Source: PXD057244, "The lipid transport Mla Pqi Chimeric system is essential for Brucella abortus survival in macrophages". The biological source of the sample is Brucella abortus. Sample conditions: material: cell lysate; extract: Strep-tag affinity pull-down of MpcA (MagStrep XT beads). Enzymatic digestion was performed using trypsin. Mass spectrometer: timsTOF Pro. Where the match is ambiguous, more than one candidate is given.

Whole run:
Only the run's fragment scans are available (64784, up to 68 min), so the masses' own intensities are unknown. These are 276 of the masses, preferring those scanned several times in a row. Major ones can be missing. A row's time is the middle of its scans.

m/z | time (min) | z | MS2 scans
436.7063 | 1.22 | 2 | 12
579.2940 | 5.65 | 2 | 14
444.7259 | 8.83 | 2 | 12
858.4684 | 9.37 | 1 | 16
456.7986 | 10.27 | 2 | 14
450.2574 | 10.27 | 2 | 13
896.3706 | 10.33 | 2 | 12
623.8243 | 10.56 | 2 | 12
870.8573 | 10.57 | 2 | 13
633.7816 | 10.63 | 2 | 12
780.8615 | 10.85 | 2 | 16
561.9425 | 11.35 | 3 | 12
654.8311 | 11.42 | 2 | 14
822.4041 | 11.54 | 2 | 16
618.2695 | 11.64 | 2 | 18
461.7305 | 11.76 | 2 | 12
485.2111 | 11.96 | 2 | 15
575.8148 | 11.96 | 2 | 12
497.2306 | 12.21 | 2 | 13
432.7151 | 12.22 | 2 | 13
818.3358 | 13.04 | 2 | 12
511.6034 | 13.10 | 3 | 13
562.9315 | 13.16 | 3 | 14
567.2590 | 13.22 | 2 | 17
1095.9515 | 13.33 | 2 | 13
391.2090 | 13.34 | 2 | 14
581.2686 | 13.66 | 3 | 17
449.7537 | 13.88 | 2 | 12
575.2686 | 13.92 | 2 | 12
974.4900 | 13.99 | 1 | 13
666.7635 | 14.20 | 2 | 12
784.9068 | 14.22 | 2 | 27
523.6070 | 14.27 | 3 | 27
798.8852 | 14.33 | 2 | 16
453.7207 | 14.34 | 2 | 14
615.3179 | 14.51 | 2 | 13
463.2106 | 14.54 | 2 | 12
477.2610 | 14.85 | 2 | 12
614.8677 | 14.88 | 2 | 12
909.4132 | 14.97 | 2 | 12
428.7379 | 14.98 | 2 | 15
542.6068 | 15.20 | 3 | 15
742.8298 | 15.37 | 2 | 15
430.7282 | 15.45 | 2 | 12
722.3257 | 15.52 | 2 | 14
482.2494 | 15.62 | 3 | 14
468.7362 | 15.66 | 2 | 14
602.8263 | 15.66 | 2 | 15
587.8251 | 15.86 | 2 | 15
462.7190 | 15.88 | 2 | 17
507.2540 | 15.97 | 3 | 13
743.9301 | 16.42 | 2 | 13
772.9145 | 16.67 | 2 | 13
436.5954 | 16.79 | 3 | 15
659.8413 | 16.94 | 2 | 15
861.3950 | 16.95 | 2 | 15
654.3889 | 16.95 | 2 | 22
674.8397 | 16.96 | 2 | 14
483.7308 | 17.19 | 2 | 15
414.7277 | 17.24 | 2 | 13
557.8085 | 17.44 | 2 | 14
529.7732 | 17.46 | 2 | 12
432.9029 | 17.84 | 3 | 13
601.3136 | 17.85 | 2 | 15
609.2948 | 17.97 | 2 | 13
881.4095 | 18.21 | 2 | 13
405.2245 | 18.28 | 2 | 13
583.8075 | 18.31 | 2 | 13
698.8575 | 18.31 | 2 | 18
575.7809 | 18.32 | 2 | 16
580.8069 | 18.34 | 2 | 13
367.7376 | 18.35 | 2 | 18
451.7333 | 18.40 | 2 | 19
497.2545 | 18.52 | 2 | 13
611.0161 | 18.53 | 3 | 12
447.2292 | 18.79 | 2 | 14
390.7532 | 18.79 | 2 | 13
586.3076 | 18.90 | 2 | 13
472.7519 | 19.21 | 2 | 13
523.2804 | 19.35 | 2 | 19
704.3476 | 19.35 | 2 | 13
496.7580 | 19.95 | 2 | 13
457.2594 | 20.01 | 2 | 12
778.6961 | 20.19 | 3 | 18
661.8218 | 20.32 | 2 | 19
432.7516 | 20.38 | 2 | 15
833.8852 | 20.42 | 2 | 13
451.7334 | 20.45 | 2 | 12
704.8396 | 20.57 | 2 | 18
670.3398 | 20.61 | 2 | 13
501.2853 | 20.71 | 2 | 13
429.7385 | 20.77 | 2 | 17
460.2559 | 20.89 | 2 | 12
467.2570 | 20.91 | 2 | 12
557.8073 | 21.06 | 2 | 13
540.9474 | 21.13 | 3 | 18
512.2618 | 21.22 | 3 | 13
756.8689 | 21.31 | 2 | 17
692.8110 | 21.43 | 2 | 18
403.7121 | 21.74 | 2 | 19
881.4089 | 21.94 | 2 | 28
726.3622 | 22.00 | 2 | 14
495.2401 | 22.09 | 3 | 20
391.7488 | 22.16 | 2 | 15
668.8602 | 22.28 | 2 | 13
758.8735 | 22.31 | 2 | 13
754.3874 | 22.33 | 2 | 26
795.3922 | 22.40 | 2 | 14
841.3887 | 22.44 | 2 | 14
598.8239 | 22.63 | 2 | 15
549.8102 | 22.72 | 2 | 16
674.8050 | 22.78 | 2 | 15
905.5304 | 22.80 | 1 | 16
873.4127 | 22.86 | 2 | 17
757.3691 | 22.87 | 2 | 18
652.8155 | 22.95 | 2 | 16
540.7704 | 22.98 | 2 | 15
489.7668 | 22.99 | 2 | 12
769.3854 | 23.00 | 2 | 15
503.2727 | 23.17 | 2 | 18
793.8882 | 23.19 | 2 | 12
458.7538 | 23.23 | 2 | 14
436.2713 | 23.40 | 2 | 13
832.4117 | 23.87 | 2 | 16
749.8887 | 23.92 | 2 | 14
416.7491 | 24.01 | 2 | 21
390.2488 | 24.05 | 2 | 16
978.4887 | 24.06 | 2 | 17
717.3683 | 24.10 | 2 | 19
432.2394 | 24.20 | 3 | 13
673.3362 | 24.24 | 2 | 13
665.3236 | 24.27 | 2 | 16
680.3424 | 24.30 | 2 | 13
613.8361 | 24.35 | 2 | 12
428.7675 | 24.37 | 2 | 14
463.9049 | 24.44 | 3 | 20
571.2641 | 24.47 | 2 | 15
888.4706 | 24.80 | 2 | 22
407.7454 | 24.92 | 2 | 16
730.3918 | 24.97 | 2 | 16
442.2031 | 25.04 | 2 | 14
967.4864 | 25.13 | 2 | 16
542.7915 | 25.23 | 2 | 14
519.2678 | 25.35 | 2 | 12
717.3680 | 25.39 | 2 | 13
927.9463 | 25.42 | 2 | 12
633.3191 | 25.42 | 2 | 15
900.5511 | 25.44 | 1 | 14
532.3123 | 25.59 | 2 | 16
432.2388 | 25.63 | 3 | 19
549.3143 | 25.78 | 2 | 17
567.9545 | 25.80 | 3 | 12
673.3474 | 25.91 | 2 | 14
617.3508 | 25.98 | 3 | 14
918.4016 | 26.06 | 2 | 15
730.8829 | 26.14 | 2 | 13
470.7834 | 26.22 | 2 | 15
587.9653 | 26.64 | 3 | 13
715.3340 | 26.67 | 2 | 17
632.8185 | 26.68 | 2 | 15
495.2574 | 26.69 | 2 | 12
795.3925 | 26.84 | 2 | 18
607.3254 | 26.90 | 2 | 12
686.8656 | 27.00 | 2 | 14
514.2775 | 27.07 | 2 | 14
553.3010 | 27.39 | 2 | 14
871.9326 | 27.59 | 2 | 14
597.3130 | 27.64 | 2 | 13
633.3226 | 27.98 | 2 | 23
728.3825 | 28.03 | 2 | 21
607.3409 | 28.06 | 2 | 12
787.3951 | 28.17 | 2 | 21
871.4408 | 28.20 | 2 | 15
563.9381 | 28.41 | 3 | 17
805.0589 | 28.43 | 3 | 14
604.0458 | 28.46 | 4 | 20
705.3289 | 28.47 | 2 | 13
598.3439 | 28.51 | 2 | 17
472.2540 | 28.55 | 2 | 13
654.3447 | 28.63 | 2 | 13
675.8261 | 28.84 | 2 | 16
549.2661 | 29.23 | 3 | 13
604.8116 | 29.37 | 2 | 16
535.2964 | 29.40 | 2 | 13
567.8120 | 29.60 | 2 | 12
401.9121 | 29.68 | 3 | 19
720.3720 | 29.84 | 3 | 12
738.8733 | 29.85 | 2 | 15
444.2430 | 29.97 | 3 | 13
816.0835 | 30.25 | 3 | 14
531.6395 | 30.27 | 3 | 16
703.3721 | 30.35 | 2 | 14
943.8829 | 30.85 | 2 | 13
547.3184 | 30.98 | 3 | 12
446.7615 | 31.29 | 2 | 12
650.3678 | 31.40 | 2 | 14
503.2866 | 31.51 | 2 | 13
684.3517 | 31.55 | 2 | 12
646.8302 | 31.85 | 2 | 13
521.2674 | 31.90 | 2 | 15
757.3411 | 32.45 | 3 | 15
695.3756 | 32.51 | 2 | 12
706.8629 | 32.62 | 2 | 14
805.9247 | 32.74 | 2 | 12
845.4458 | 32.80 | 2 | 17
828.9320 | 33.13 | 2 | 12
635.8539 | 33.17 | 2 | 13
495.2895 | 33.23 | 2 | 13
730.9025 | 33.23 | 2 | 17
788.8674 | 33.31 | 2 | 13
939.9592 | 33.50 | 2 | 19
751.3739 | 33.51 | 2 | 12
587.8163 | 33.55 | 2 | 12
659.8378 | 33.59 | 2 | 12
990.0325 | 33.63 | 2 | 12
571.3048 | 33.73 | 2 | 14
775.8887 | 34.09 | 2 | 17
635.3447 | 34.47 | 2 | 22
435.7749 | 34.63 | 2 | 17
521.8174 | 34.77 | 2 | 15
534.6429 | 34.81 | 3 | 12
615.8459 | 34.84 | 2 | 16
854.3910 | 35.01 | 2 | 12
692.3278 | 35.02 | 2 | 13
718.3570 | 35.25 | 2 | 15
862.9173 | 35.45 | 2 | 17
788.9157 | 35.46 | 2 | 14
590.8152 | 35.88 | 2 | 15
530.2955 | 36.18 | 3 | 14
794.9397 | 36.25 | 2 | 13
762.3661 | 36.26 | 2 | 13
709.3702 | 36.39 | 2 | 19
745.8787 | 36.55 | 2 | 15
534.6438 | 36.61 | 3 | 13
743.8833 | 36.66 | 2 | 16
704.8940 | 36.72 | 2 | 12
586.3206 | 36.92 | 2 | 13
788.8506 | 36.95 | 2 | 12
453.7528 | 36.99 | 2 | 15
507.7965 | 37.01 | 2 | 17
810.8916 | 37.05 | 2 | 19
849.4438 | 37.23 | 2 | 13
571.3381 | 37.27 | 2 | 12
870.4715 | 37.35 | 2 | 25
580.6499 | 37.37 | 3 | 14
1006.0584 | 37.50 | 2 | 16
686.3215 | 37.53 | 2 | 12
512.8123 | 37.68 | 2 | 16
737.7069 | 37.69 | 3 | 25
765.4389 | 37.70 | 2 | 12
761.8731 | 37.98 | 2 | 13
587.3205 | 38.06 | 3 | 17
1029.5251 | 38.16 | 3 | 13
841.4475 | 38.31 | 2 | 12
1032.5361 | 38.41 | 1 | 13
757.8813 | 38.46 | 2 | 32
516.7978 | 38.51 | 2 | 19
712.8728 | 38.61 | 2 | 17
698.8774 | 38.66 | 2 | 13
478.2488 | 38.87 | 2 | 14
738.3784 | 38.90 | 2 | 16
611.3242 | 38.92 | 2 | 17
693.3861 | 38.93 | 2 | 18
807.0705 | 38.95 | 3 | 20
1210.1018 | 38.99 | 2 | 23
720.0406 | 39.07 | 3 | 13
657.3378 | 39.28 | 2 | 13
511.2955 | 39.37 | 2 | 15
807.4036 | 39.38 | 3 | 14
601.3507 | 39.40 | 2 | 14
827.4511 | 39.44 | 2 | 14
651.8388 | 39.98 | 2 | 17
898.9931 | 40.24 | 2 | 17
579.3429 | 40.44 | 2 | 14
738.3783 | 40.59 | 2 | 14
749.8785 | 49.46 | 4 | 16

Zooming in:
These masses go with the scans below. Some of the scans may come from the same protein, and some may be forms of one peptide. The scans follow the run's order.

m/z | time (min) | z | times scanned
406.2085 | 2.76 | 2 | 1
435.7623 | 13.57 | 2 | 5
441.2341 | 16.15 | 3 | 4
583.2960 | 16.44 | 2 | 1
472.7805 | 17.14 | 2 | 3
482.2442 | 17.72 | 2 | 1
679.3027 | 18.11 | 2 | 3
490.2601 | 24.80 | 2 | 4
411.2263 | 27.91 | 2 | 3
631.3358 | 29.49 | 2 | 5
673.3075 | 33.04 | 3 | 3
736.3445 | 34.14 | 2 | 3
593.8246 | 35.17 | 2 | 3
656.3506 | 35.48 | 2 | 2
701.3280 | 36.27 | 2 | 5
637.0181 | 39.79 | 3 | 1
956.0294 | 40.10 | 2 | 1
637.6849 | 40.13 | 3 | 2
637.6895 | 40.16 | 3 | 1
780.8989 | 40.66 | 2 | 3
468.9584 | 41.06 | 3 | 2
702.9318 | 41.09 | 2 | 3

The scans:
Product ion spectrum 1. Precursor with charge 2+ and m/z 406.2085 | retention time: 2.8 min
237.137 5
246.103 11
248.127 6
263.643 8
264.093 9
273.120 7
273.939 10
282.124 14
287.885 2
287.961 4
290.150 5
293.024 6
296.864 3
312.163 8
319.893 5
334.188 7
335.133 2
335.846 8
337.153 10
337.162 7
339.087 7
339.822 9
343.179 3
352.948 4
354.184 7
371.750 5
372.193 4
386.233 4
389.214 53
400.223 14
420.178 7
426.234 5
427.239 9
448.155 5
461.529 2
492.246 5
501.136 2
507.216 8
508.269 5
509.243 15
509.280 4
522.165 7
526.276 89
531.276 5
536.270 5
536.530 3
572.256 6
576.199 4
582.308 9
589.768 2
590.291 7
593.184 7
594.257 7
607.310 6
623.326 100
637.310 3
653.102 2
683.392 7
Potential peptides:
- STPHVDR, probability 90%
Source protein: Uncharacterized protein (BruAb1_1798, Q57B70)
What each peak is:
int HV 237.14
y4++ 263.64
y2-NH3 273.12
y2 290.15
y5++ 312.16
int PHV 334.19
y6-NH3++ 354.18
y3-NH3 372.19
y3 389.21
y4-H2O 508.27
y4-NH3 509.24
y4 526.28
y5 623.33

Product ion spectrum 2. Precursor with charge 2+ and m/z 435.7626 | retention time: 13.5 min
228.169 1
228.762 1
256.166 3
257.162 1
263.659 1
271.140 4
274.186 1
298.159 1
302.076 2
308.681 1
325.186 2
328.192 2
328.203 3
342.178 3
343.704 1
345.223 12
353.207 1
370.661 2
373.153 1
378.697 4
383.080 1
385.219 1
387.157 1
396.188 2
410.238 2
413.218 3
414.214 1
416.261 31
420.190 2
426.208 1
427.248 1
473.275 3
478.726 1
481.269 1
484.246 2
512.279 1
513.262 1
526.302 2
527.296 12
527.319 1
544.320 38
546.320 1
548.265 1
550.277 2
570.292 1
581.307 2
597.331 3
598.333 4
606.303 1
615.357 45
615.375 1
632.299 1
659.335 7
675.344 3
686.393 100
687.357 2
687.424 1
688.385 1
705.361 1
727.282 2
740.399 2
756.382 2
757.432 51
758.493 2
Potential peptides:
- LAAAQAAVR, probability 99%
Source protein: Pyruvate, phosphate dikinase (ppdK, Q57EM2)
What each peak is:
a3 228.17
b3 256.17
y2-NH3 257.16
int AAQ 271.14
y2 274.19
int AAAQ 342.18
y7++ 343.70
y3 345.22
y4 416.26
p-NH3++ 427.25
b6 526.30
y5-NH3 527.30
y5 544.32
b7 597.33
y6-NH3 598.33
y6 615.36
y7 686.39
y8-NH3 740.40
y8 757.43

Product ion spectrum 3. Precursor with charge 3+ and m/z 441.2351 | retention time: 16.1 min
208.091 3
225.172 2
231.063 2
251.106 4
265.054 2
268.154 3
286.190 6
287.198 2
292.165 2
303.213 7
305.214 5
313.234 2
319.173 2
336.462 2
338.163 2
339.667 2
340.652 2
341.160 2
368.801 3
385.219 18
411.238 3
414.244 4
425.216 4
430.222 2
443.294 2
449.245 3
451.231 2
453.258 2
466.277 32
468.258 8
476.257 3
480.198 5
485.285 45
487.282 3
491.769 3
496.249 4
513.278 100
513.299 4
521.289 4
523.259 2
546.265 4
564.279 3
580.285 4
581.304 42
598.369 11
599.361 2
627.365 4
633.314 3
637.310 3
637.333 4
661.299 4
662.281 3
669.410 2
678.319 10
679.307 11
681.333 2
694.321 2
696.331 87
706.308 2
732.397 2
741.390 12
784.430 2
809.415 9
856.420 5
Potential peptides:
- RLDGAIDDYKR, probability 99%
Source protein: Uncharacterized protein (BruAb1_1798, Q57B70)
What each peak is:
int DD 231.06
y2-NH3 286.19
int YK 292.17
y2 303.21
y5-H2O++ 339.67
b3 385.22
b4-NH3 425.22
y3 466.28
a5 485.29
b5-NH3 496.25
b5 513.28
y4-NH3 564.28
y4 581.30
y5-H2O 678.32
y5-NH3 679.31
y5 696.33
b7 741.39
y6 809.42
b8 856.42
Further peaks fit a co-eluting peptide: HGGGGGGFGGGGFGSR [z=3] - y3 319.17, b7 480.20, y5 523.26, y6 580.29

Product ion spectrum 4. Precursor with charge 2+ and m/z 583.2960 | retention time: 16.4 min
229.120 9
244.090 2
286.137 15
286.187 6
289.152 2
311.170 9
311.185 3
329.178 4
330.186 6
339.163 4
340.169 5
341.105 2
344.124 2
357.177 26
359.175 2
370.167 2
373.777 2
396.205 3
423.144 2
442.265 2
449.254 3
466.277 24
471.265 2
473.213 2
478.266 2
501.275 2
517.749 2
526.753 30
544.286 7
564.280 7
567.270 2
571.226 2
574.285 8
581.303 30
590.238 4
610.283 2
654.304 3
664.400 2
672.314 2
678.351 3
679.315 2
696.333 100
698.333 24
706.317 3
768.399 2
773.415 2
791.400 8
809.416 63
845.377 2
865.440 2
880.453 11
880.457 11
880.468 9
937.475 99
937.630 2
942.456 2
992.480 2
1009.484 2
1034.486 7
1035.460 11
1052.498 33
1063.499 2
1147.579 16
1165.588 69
Against scan 3, this peptide measures about 156.11 Da lighter. Recurring here: scan 3's y3, y4, y5 and y6. Shifted by that mass: scan 3's b3 to 229.12 (b2 here), b5 to 357.18 (b4 here).
Potential peptides:
- LDGAIDDYKR, probability 99%
Source protein: Uncharacterized protein (BruAb1_1798, Q57B70)
What each peak is:
b2 229.12
int DGA 244.09
b3 286.14
y2-NH3 286.19
b4-H2O 339.16
b4 357.18
y6-H2O++ 396.21
y3-NH3 449.25
y3 466.28
y9-H2O++ 517.75
y9++ 526.75
y4-NH3 564.28
b6-H2O 567.27
p-H2O++ 574.29
y4 581.30
y5 696.33
y6-H2O 791.40
y6 809.42
b8-H2O 845.38
y7 880.45
y8 937.48
y9-H2O 1034.49
y9 1052.50
p 1165.59

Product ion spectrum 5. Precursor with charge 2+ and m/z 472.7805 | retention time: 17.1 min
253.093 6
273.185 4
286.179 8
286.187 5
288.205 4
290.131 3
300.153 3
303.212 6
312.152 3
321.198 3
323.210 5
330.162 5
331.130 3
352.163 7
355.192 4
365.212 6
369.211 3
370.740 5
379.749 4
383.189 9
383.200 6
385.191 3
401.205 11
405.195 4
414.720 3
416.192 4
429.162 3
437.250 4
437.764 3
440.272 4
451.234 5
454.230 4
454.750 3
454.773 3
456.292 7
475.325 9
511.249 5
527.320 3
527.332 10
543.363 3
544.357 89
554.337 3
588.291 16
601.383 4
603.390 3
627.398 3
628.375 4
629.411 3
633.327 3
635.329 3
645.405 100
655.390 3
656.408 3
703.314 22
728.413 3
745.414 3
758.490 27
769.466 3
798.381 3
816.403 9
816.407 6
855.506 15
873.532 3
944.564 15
Potential peptides:
- ADLTAGLKR, probability 99%
Source protein: Uncharacterized protein (BruAb1_1798, Q57B70)
What each peak is:
int LTA 286.18
y2-NH3 286.19
b3 300.15
y2 303.21
y6++ 323.21
y7-H2O++ 370.74
y7++ 379.75
b4-H2O 383.19
b4 401.21
b5-H2O 454.23
y4-NH3 456.29
b6-H2O 511.25
y5-NH3 527.33
y5 544.36
y6-H2O 627.40
y6-NH3 628.38
y6 645.41
y7 758.49
y8-H2O 855.51

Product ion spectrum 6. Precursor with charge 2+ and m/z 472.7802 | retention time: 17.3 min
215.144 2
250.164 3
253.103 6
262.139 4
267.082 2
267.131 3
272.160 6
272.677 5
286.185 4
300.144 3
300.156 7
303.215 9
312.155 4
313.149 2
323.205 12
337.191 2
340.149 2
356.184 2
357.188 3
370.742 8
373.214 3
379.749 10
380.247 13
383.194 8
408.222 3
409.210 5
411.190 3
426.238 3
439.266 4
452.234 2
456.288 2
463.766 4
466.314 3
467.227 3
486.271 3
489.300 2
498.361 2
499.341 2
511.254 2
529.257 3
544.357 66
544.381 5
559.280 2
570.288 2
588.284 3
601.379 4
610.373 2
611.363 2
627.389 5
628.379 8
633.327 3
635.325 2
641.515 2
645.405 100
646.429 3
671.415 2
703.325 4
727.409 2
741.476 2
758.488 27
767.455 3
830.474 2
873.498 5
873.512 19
Same precursor as scan 5 and at about the same time. The peaks in common include scan 5's b3, y2, y5, y6, y6++, y7 and y7++.
Potential peptides:
- ADLTAGLKR, probability 99%
Source protein: Uncharacterized protein (BruAb1_1798, Q57B70)
What each peak is:
a3 272.16
y5++ 272.68
y2-NH3 286.19
b3 300.16
y2 303.22
y6++ 323.21
y7-H2O++ 370.74
y7++ 379.75
b4-H2O 383.19
y4-NH3 456.29
p-H2O++ 463.77
b6-H2O 511.25
b6 529.26
y5 544.36
y6-H2O 627.39
y6-NH3 628.38
y6 645.41
y7-NH3 741.48
y7 758.49
y8 873.51

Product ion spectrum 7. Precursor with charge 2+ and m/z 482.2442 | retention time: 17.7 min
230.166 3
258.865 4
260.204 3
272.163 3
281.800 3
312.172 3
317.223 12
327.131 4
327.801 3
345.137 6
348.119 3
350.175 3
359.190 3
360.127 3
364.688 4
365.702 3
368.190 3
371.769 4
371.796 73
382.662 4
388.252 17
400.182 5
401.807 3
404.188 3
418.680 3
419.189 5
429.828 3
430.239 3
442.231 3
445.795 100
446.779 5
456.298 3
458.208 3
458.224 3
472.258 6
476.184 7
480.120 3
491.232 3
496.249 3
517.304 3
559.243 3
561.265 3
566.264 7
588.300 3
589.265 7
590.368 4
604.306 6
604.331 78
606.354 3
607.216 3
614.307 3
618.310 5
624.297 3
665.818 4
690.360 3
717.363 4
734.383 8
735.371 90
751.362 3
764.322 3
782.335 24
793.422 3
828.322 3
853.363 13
Potential peptides:
- EVMSEAGIK, probability 99%
Source protein: Pyruvate, phosphate dikinase (ppdK, Q57EM2)
What each peak is:
y3 317.22
y7-H2O++ 359.19
y7++ 368.19
y4 388.25
y5 517.30
y6 604.33
y7-H2O 717.36
y7 735.37

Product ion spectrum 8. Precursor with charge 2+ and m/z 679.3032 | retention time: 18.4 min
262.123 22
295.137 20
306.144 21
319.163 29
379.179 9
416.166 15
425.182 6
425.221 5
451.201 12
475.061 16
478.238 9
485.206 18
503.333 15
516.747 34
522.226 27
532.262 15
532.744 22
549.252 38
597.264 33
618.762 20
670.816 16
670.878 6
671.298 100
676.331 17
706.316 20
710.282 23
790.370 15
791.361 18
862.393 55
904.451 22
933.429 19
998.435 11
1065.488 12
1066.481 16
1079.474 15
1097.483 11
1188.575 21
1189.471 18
Potential peptides: none found

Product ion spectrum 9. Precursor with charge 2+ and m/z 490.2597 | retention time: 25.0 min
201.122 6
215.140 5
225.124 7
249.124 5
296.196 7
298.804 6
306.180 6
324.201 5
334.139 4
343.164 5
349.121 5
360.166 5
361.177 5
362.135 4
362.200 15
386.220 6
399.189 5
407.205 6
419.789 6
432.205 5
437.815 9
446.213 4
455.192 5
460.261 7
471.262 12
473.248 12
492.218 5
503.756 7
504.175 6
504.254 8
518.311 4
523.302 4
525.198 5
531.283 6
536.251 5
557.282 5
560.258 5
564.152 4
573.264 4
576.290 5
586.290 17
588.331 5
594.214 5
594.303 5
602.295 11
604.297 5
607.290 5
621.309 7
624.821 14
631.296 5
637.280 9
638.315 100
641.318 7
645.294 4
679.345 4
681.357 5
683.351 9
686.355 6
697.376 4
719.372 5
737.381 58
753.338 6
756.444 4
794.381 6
Potential peptides:
- ELVFEGTGK, probability 90%
Source protein: Uncharacterized protein (BruAb1_1798, Q57B70)
What each peak is:
a2 215.14
b2-H2O 225.12
int FEG 334.14
y4 362.20
b4-H2O 471.26
y6 638.32
y7-H2O 719.37
y7 737.38

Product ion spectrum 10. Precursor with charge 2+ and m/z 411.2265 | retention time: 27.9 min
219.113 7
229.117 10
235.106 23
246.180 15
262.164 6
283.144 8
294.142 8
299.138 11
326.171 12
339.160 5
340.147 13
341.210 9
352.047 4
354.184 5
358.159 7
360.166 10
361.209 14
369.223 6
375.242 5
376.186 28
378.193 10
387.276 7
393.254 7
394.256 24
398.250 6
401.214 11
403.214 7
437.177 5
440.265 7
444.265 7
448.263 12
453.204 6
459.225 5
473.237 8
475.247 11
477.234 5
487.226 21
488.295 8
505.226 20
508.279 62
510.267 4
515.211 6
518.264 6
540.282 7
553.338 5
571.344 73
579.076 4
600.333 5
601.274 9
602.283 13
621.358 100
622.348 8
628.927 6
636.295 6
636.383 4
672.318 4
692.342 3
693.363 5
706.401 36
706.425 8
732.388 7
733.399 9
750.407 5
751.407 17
Potential peptides:
- AELDFVK, probability 99%
Source protein: Pyruvate, phosphate dikinase (ppdK, Q57EM2)
What each peak is:
y2 246.18
y3-H2O 375.24
int LDF 376.19
y3 393.25
y4 508.28
y5 621.36
y6-H2O 732.39
y6 750.41

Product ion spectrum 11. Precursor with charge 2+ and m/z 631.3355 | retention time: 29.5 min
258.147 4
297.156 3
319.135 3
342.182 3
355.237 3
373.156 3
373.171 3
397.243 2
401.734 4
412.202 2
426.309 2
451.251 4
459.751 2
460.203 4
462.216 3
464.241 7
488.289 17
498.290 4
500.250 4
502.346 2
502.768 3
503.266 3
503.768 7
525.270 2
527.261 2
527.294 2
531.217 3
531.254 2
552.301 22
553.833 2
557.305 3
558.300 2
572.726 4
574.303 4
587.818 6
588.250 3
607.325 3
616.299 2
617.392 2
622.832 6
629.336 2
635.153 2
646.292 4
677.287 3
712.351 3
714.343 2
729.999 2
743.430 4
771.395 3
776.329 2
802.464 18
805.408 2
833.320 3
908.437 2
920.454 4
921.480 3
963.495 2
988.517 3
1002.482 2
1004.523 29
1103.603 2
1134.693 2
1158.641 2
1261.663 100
Potential peptides:
- SAVSDWKPMLK, probability 99%
Source protein: Uncharacterized protein (BruAb1_1798, Q57B70)
What each peak is:
b3 258.15
int AVSD 373.17
y6++ 401.73
b5 460.20
y4 488.29
y8++ 502.77
int DWKP 527.26
y9++ 552.30
y10++ 587.82
p-NH3++ 622.83
b6 646.29
y6 802.46
b9 1002.48
y8 1004.52
y9 1103.60
p 1261.66

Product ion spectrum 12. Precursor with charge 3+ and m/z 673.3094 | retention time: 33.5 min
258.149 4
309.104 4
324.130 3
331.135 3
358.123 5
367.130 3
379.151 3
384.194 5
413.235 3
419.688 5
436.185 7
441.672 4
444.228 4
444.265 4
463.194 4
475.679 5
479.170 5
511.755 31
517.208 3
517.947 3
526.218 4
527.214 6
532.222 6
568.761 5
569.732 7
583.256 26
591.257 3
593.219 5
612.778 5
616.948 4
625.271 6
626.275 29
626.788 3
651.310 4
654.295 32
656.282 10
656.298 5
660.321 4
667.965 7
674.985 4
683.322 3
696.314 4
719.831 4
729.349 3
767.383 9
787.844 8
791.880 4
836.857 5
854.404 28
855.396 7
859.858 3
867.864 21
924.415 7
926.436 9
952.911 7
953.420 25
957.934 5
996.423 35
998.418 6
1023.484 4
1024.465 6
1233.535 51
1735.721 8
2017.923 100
Potential peptides:
- LGIC[Carbamidomethyl]GEHGGDPASIAFC[Carbamidomethyl]EK, probability 99%
Source protein: Pyruvate, phosphate dikinase (ppdK, Q57EM2)
What each peak is:
y2-H2O 258.15
int GEH 324.13
y6++ 384.19
y3 436.19
b4 444.23
y9++ 511.76
y4 583.26
b13++ 626.28
y5 654.30
y6 767.38
y15++ 787.84
b16++ 791.88
y7 854.40
y16++ 867.86
y17++ 924.42
y18++ 952.91
b10 996.42
b13-H2O 1233.54
p 2017.92

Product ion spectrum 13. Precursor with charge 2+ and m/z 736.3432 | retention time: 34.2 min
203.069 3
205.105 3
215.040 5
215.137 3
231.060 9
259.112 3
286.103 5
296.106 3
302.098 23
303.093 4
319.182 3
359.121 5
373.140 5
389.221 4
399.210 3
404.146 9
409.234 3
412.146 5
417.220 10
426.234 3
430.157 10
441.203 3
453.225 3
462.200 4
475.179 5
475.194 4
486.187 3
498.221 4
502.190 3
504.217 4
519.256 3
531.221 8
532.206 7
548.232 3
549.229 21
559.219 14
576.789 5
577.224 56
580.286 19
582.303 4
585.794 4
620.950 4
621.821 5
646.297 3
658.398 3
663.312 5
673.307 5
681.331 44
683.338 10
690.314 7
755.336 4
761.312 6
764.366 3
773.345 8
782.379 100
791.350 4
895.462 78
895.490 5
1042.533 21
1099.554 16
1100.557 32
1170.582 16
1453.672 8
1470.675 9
Potential peptides:
- DDAAGFLTTYQNR, probability 99%
Source protein: Pyruvate, phosphate dikinase (ppdK, Q57EM2)
What each peak is:
a2 203.07
int LT 215.14
b2 231.06
b3 302.10
b4 373.14
int AGFL 389.22
y3-H2O 399.21
b5-H2O 412.15
y3 417.22
b5 430.16
a6 549.23
b6-H2O 559.22
y10-H2O++ 576.79
b6 577.22
y4 580.29
y10++ 585.79
y5-H2O 663.31
y5 681.33
b7 690.31
y6-H2O 764.37
b8-H2O 773.35
y6 782.38
b8 791.35
y7 895.46
y8 1042.53
y9 1099.55
y10 1170.58

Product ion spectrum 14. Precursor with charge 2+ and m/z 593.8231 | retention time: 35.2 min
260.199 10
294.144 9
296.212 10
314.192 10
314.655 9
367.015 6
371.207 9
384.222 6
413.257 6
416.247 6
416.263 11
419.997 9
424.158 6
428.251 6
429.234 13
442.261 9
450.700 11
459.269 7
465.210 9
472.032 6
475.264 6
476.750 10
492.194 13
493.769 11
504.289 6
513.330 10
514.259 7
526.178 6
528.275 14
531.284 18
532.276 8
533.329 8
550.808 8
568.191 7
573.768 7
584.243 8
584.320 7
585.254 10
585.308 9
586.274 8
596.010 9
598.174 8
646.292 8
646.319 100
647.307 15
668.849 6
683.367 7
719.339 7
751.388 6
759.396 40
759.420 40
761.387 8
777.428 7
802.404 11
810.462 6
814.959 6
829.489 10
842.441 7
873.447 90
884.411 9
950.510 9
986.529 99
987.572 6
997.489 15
Potential peptides:
- SIINIDDGIAR, probability 99%
Source protein: Uncharacterized protein (BruAb1_1798, Q57B70)
What each peak is:
y6-H2O++ 314.66
y4 416.26
b4 428.25
y9++ 493.77
y5-NH3 514.26
y5 531.28
p-NH3++ 585.31
y6 646.32
y7 759.40
y8 873.45
y9 986.53

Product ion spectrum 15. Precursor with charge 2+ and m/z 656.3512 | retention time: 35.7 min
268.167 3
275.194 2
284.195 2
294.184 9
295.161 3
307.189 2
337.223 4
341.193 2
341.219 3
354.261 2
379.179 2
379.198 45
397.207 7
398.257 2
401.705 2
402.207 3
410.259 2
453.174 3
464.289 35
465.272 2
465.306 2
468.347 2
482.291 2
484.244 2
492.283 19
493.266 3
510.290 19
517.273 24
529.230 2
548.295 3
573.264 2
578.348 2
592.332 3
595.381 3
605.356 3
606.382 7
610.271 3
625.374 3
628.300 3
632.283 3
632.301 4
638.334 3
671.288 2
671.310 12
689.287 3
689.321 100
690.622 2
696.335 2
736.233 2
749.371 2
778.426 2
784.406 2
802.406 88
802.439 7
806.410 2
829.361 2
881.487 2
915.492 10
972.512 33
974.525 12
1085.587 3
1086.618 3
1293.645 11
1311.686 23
Potential peptides:
- EPLGILGDNEVR, probability 99%
Source protein: Uncharacterized protein (BruAb1_1798, Q57B70)
What each peak is:
int PLG 268.17
int LGI 284.20
int GILG 341.22
b4-H2O 379.20
b4 397.21
y7++ 401.71
b5-H2O 492.28
b5 510.29
y4 517.27
y5 632.30
y6-H2O 671.31
y6 689.32
y7 802.41
y8 915.49
y9 972.51
y10 1085.59
p 1311.69

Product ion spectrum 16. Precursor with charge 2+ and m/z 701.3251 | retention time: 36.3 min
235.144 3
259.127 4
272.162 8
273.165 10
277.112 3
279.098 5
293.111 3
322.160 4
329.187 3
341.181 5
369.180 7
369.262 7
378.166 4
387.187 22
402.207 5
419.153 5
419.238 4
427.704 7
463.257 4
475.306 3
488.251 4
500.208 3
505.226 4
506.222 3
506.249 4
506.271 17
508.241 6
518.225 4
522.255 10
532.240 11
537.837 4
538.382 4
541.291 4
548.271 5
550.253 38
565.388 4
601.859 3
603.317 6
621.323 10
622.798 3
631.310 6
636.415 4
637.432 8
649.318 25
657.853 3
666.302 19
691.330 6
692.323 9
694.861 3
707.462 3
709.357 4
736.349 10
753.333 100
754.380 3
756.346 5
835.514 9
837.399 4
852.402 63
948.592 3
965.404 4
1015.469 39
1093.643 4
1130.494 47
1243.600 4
Potential peptides:
- TGLDYVSC[Carbamidomethyl]SPFR, probability 99%
Source protein: Pyruvate, phosphate dikinase (ppdK, Q57EM2)
What each peak is:
b3 272.16
int DY 279.10
b4-H2O 369.18
int DYV 378.17
b4 387.19
y3-NH3 402.21
y3 419.24
y4 506.27
y8++ 508.24
a5 522.26
b5-H2O 532.24
b5 550.25
a6 621.32
b6-H2O 631.31
b6 649.32
y5 666.30
p-H2O++ 692.32
b7 736.35
y6 753.33
y7 852.40
b9-H2O 965.40
y8 1015.47
y9 1130.49

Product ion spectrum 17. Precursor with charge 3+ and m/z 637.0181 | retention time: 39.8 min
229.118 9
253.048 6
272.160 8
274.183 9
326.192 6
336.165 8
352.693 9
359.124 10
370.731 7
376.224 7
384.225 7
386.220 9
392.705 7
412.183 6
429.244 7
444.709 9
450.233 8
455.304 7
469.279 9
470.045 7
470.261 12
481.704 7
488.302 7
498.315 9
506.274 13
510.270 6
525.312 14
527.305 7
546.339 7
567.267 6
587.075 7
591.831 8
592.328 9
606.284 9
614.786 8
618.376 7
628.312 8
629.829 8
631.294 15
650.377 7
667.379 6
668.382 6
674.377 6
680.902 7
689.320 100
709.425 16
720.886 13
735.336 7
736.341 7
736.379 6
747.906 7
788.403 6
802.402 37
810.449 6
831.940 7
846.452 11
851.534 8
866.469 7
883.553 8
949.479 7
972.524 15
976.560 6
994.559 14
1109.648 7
Compared with scan 15, this peptide measures about 597.34 Da heavier. The peaks in common include that scan's y6, y7 and y9. Shifted by that mass: that scan's b4 to 994.56 (b10 here).
Potential peptides:
- DLVAAKEPLGILGDNEVR, probability 90%
Source protein: Uncharacterized protein (BruAb1_1798, Q57B70)
What each peak is:
b2 229.12
y2 274.18
y6-H2O++ 336.17
y7-H2O++ 392.71
b9++ 469.28
b5 470.26
y11++ 591.83
y11++ M+1 592.33
y6 689.32
y7 802.40
y9 972.52
b10-H2O 976.56
b10 994.56

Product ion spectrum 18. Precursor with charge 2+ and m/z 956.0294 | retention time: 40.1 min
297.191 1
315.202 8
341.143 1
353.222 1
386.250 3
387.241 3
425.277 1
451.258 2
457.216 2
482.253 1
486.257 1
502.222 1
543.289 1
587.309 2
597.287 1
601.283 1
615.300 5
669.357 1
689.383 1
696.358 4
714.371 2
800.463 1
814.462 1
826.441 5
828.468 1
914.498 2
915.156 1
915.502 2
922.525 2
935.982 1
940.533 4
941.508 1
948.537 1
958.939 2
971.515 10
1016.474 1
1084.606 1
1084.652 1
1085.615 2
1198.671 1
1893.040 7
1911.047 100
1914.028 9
Potential peptides:
- EKDELVILGEASQLAPAK, probability 90%
Source protein: Uncharacterized protein (BruAb1_1798, Q57B70)
What each peak is:
y3-H2O 297.19
y3 315.20
int LAPA 353.22
y10++ 486.26
b4 502.22
a5 587.31
b5-H2O 597.29
b5 615.30
b6-H2O 696.36
b6 714.37
y9 914.50
y9 M+1 915.50
b8-H2O 922.53
b8 940.53
y10 971.52
y11 1084.61
y11 M+1 1085.62
p 1911.05

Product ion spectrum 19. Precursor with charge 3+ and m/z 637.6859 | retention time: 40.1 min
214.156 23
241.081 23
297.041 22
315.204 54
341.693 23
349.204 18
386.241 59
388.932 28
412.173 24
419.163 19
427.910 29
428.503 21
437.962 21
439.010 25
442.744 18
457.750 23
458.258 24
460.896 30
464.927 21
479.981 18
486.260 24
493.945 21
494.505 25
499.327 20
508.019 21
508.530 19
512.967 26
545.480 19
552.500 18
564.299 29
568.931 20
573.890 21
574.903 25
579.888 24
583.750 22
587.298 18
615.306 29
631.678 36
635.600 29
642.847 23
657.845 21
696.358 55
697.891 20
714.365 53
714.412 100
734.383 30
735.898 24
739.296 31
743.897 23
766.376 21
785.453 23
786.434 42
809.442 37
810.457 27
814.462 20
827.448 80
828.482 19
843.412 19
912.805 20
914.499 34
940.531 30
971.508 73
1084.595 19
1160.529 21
Same neutral mass as scan 18, at another charge and at about the same time. The peaks in common include that scan's b5, b6, b8, y3, y9, y10, y10++ and y11.
Potential peptides:
- EKDELVILGEASQLAPAK, probability 99%
Source protein: Uncharacterized protein (BruAb1_1798, Q57B70)
What each peak is:
y3 315.20
y7-NH3++ 349.20
y4 386.24
y9++ 457.75
y10++ 486.26
y5 499.33
b5 615.31
p-H2O+++ 631.68
b12++ 642.85
b6-H2O 696.36
b6 714.37
y7 714.41
y8 785.45
b7-H2O 809.44
b7 827.45
y9 914.50
b8 940.53
y10 971.51
y11 1084.60

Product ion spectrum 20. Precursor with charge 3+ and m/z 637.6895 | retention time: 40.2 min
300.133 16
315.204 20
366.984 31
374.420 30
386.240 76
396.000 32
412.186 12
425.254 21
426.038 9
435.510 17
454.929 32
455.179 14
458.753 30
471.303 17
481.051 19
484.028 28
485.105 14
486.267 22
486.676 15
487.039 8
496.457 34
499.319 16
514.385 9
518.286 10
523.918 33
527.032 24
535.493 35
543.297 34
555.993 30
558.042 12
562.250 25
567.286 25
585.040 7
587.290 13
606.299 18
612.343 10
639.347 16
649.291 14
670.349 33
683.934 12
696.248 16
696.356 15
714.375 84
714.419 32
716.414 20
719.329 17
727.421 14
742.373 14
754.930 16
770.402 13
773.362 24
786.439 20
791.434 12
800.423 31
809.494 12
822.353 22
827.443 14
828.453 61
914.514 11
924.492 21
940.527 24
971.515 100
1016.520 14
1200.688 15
The same neutral mass as scan 18, at another charge and at about the same time. Recurring here: scan 18's b6, b8, y3, y10 and y10++.
Potential peptides:
- EKDELVILGEASQLAPAK, probability 90%
Source protein: Uncharacterized protein (BruAb1_1798, Q57B70)
What each peak is:
y3 315.20
y4 386.24
y10++ 486.27
y5 499.32
b6-H2O 696.36
b6 714.38
y7 714.42
b7 827.44
b8 940.53
y10 971.52

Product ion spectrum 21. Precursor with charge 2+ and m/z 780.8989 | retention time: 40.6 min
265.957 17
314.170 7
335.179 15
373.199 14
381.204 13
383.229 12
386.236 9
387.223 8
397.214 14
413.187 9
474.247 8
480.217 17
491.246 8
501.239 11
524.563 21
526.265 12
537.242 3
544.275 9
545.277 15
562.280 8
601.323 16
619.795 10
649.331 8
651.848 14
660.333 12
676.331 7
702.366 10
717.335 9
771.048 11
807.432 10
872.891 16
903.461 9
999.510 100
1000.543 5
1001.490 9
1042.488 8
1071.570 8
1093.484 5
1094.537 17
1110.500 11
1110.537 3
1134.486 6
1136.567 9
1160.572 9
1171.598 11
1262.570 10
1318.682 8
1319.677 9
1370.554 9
Potential peptides:
- EIFTAPEALVDAER, probability 90%
Source protein: Uncharacterized protein (BruAb1_1798, Q57B70)
What each peak is:
int EAL 314.17
b4 491.25
b5-H2O 544.28
b5 562.28
y6 702.37
y9 999.51
b10 1071.57
y11 1171.60
y12 1318.68
y12 M+1 1319.68

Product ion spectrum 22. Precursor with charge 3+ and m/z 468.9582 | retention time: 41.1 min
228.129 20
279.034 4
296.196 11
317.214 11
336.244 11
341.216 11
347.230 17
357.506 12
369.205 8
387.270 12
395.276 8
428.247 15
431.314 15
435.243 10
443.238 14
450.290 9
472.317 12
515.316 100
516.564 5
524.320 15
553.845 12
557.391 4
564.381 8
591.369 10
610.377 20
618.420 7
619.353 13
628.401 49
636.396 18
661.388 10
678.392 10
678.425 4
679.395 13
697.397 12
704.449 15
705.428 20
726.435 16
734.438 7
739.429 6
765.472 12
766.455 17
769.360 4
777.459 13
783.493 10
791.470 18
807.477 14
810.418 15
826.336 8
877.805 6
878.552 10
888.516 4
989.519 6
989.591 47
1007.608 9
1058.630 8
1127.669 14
Potential peptides:
- VSLVQIHLPALSK, probability 90%
Source protein: Uncharacterized protein (BruAb1_1798, Q57B70)
What each peak is:
int LVQ 341.22
y3 347.23
int SLVQ 428.25
y5 515.32
y6 628.40
b7 777.46
y8 878.55
b10 1058.63

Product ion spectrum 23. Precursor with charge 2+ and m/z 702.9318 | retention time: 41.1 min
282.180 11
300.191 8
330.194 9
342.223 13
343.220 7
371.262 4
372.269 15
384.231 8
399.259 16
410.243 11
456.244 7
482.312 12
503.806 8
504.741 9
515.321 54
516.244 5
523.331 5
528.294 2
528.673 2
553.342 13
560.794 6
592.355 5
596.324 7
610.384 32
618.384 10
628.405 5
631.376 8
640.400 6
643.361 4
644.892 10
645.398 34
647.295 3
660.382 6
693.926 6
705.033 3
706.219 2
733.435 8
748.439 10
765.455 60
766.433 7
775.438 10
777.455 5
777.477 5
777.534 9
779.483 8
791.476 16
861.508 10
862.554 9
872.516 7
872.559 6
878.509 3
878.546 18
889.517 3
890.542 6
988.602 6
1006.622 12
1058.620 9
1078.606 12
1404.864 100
Same neutral mass as scan 22, at another charge and at about the same time. Recurring here: that scan's b7, b10, y5, y6 and y8.
Potential peptides:
- VSLVQIHLPALSK, probability 99%
Source protein: Uncharacterized protein (BruAb1_1798, Q57B70)
What each peak is:
b3-H2O 282.18
b3 300.19
a4 371.26
b4 399.26
y9++ 503.81
y5 515.32
y10++ 553.34
y6-H2O 610.38
y6 628.41
b6 640.40
y12-NH3++ 644.89
p-H2O++ 693.93
y7-NH3 748.44
y7 765.46
b7 777.46
y8-NH3 861.51
a8 862.55
y8 878.55
b8 890.54
y9-H2O 988.60
y9 1006.62
b10 1058.62

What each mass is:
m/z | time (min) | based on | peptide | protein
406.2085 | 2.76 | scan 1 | STPHVDR | Uncharacterized protein (Q57B70)
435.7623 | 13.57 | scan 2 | LAAAQAAVR | ppdK
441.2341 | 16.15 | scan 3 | RLDGAIDDYKR | Uncharacterized protein (Q57B70)
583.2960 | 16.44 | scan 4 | LDGAIDDYKR | Uncharacterized protein (Q57B70)
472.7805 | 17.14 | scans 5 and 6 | ADLTAGLKR | Uncharacterized protein (Q57B70)
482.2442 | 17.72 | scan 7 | EVMSEAGIK | ppdK
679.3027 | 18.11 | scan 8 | unassigned | -
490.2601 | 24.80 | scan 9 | ELVFEGTGK | Uncharacterized protein (Q57B70)
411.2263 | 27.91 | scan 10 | AELDFVK | ppdK
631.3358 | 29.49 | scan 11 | SAVSDWKPMLK | Uncharacterized protein (Q57B70)
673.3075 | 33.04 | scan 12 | LGIC[Carbamidomethyl]GEHGGDPASIAFC[Carbamidomethyl]EK | ppdK
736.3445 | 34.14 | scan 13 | DDAAGFLTTYQNR | ppdK
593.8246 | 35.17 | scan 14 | SIINIDDGIAR | Uncharacterized protein (Q57B70)
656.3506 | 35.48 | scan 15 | EPLGILGDNEVR | Uncharacterized protein (Q57B70)
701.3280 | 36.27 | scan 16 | TGLDYVSC[Carbamidomethyl]SPFR | ppdK
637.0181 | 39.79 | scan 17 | DLVAAKEPLGILGDNEVR | Uncharacterized protein (Q57B70)
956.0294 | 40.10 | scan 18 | EKDELVILGEASQLAPAK | Uncharacterized protein (Q57B70)
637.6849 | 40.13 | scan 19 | EKDELVILGEASQLAPAK | Uncharacterized protein (Q57B70)
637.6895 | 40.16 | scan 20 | EKDELVILGEASQLAPAK | Uncharacterized protein (Q57B70)
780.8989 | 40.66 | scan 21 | EIFTAPEALVDAER | Uncharacterized protein (Q57B70)
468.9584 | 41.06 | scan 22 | VSLVQIHLPALSK | Uncharacterized protein (Q57B70)
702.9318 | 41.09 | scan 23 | VSLVQIHLPALSK | Uncharacterized protein (Q57B70)

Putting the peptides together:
- Scans 1, 3, 4, 5, 6, 9, 11, 14, 15, 17, 18, 19, 20, 21, 22 and 23: 12 peptides of Uncharacterized protein (BruAb1_1798, Q57B70). These scans cover residues 72-82, 132-149, 154-166, 170-178, 185-206, 238-246, 249-266, 475-481 and 523-536 of its 1600 residues.
- Scans 2, 7, 10, 12, 13 and 16: 6 peptides of Pyruvate, phosphate dikinase (ppdK, Q57EM2). These scans cover residues 725-731, 740-748, 793-805, 841-871 and 877-885 of its 887 residues.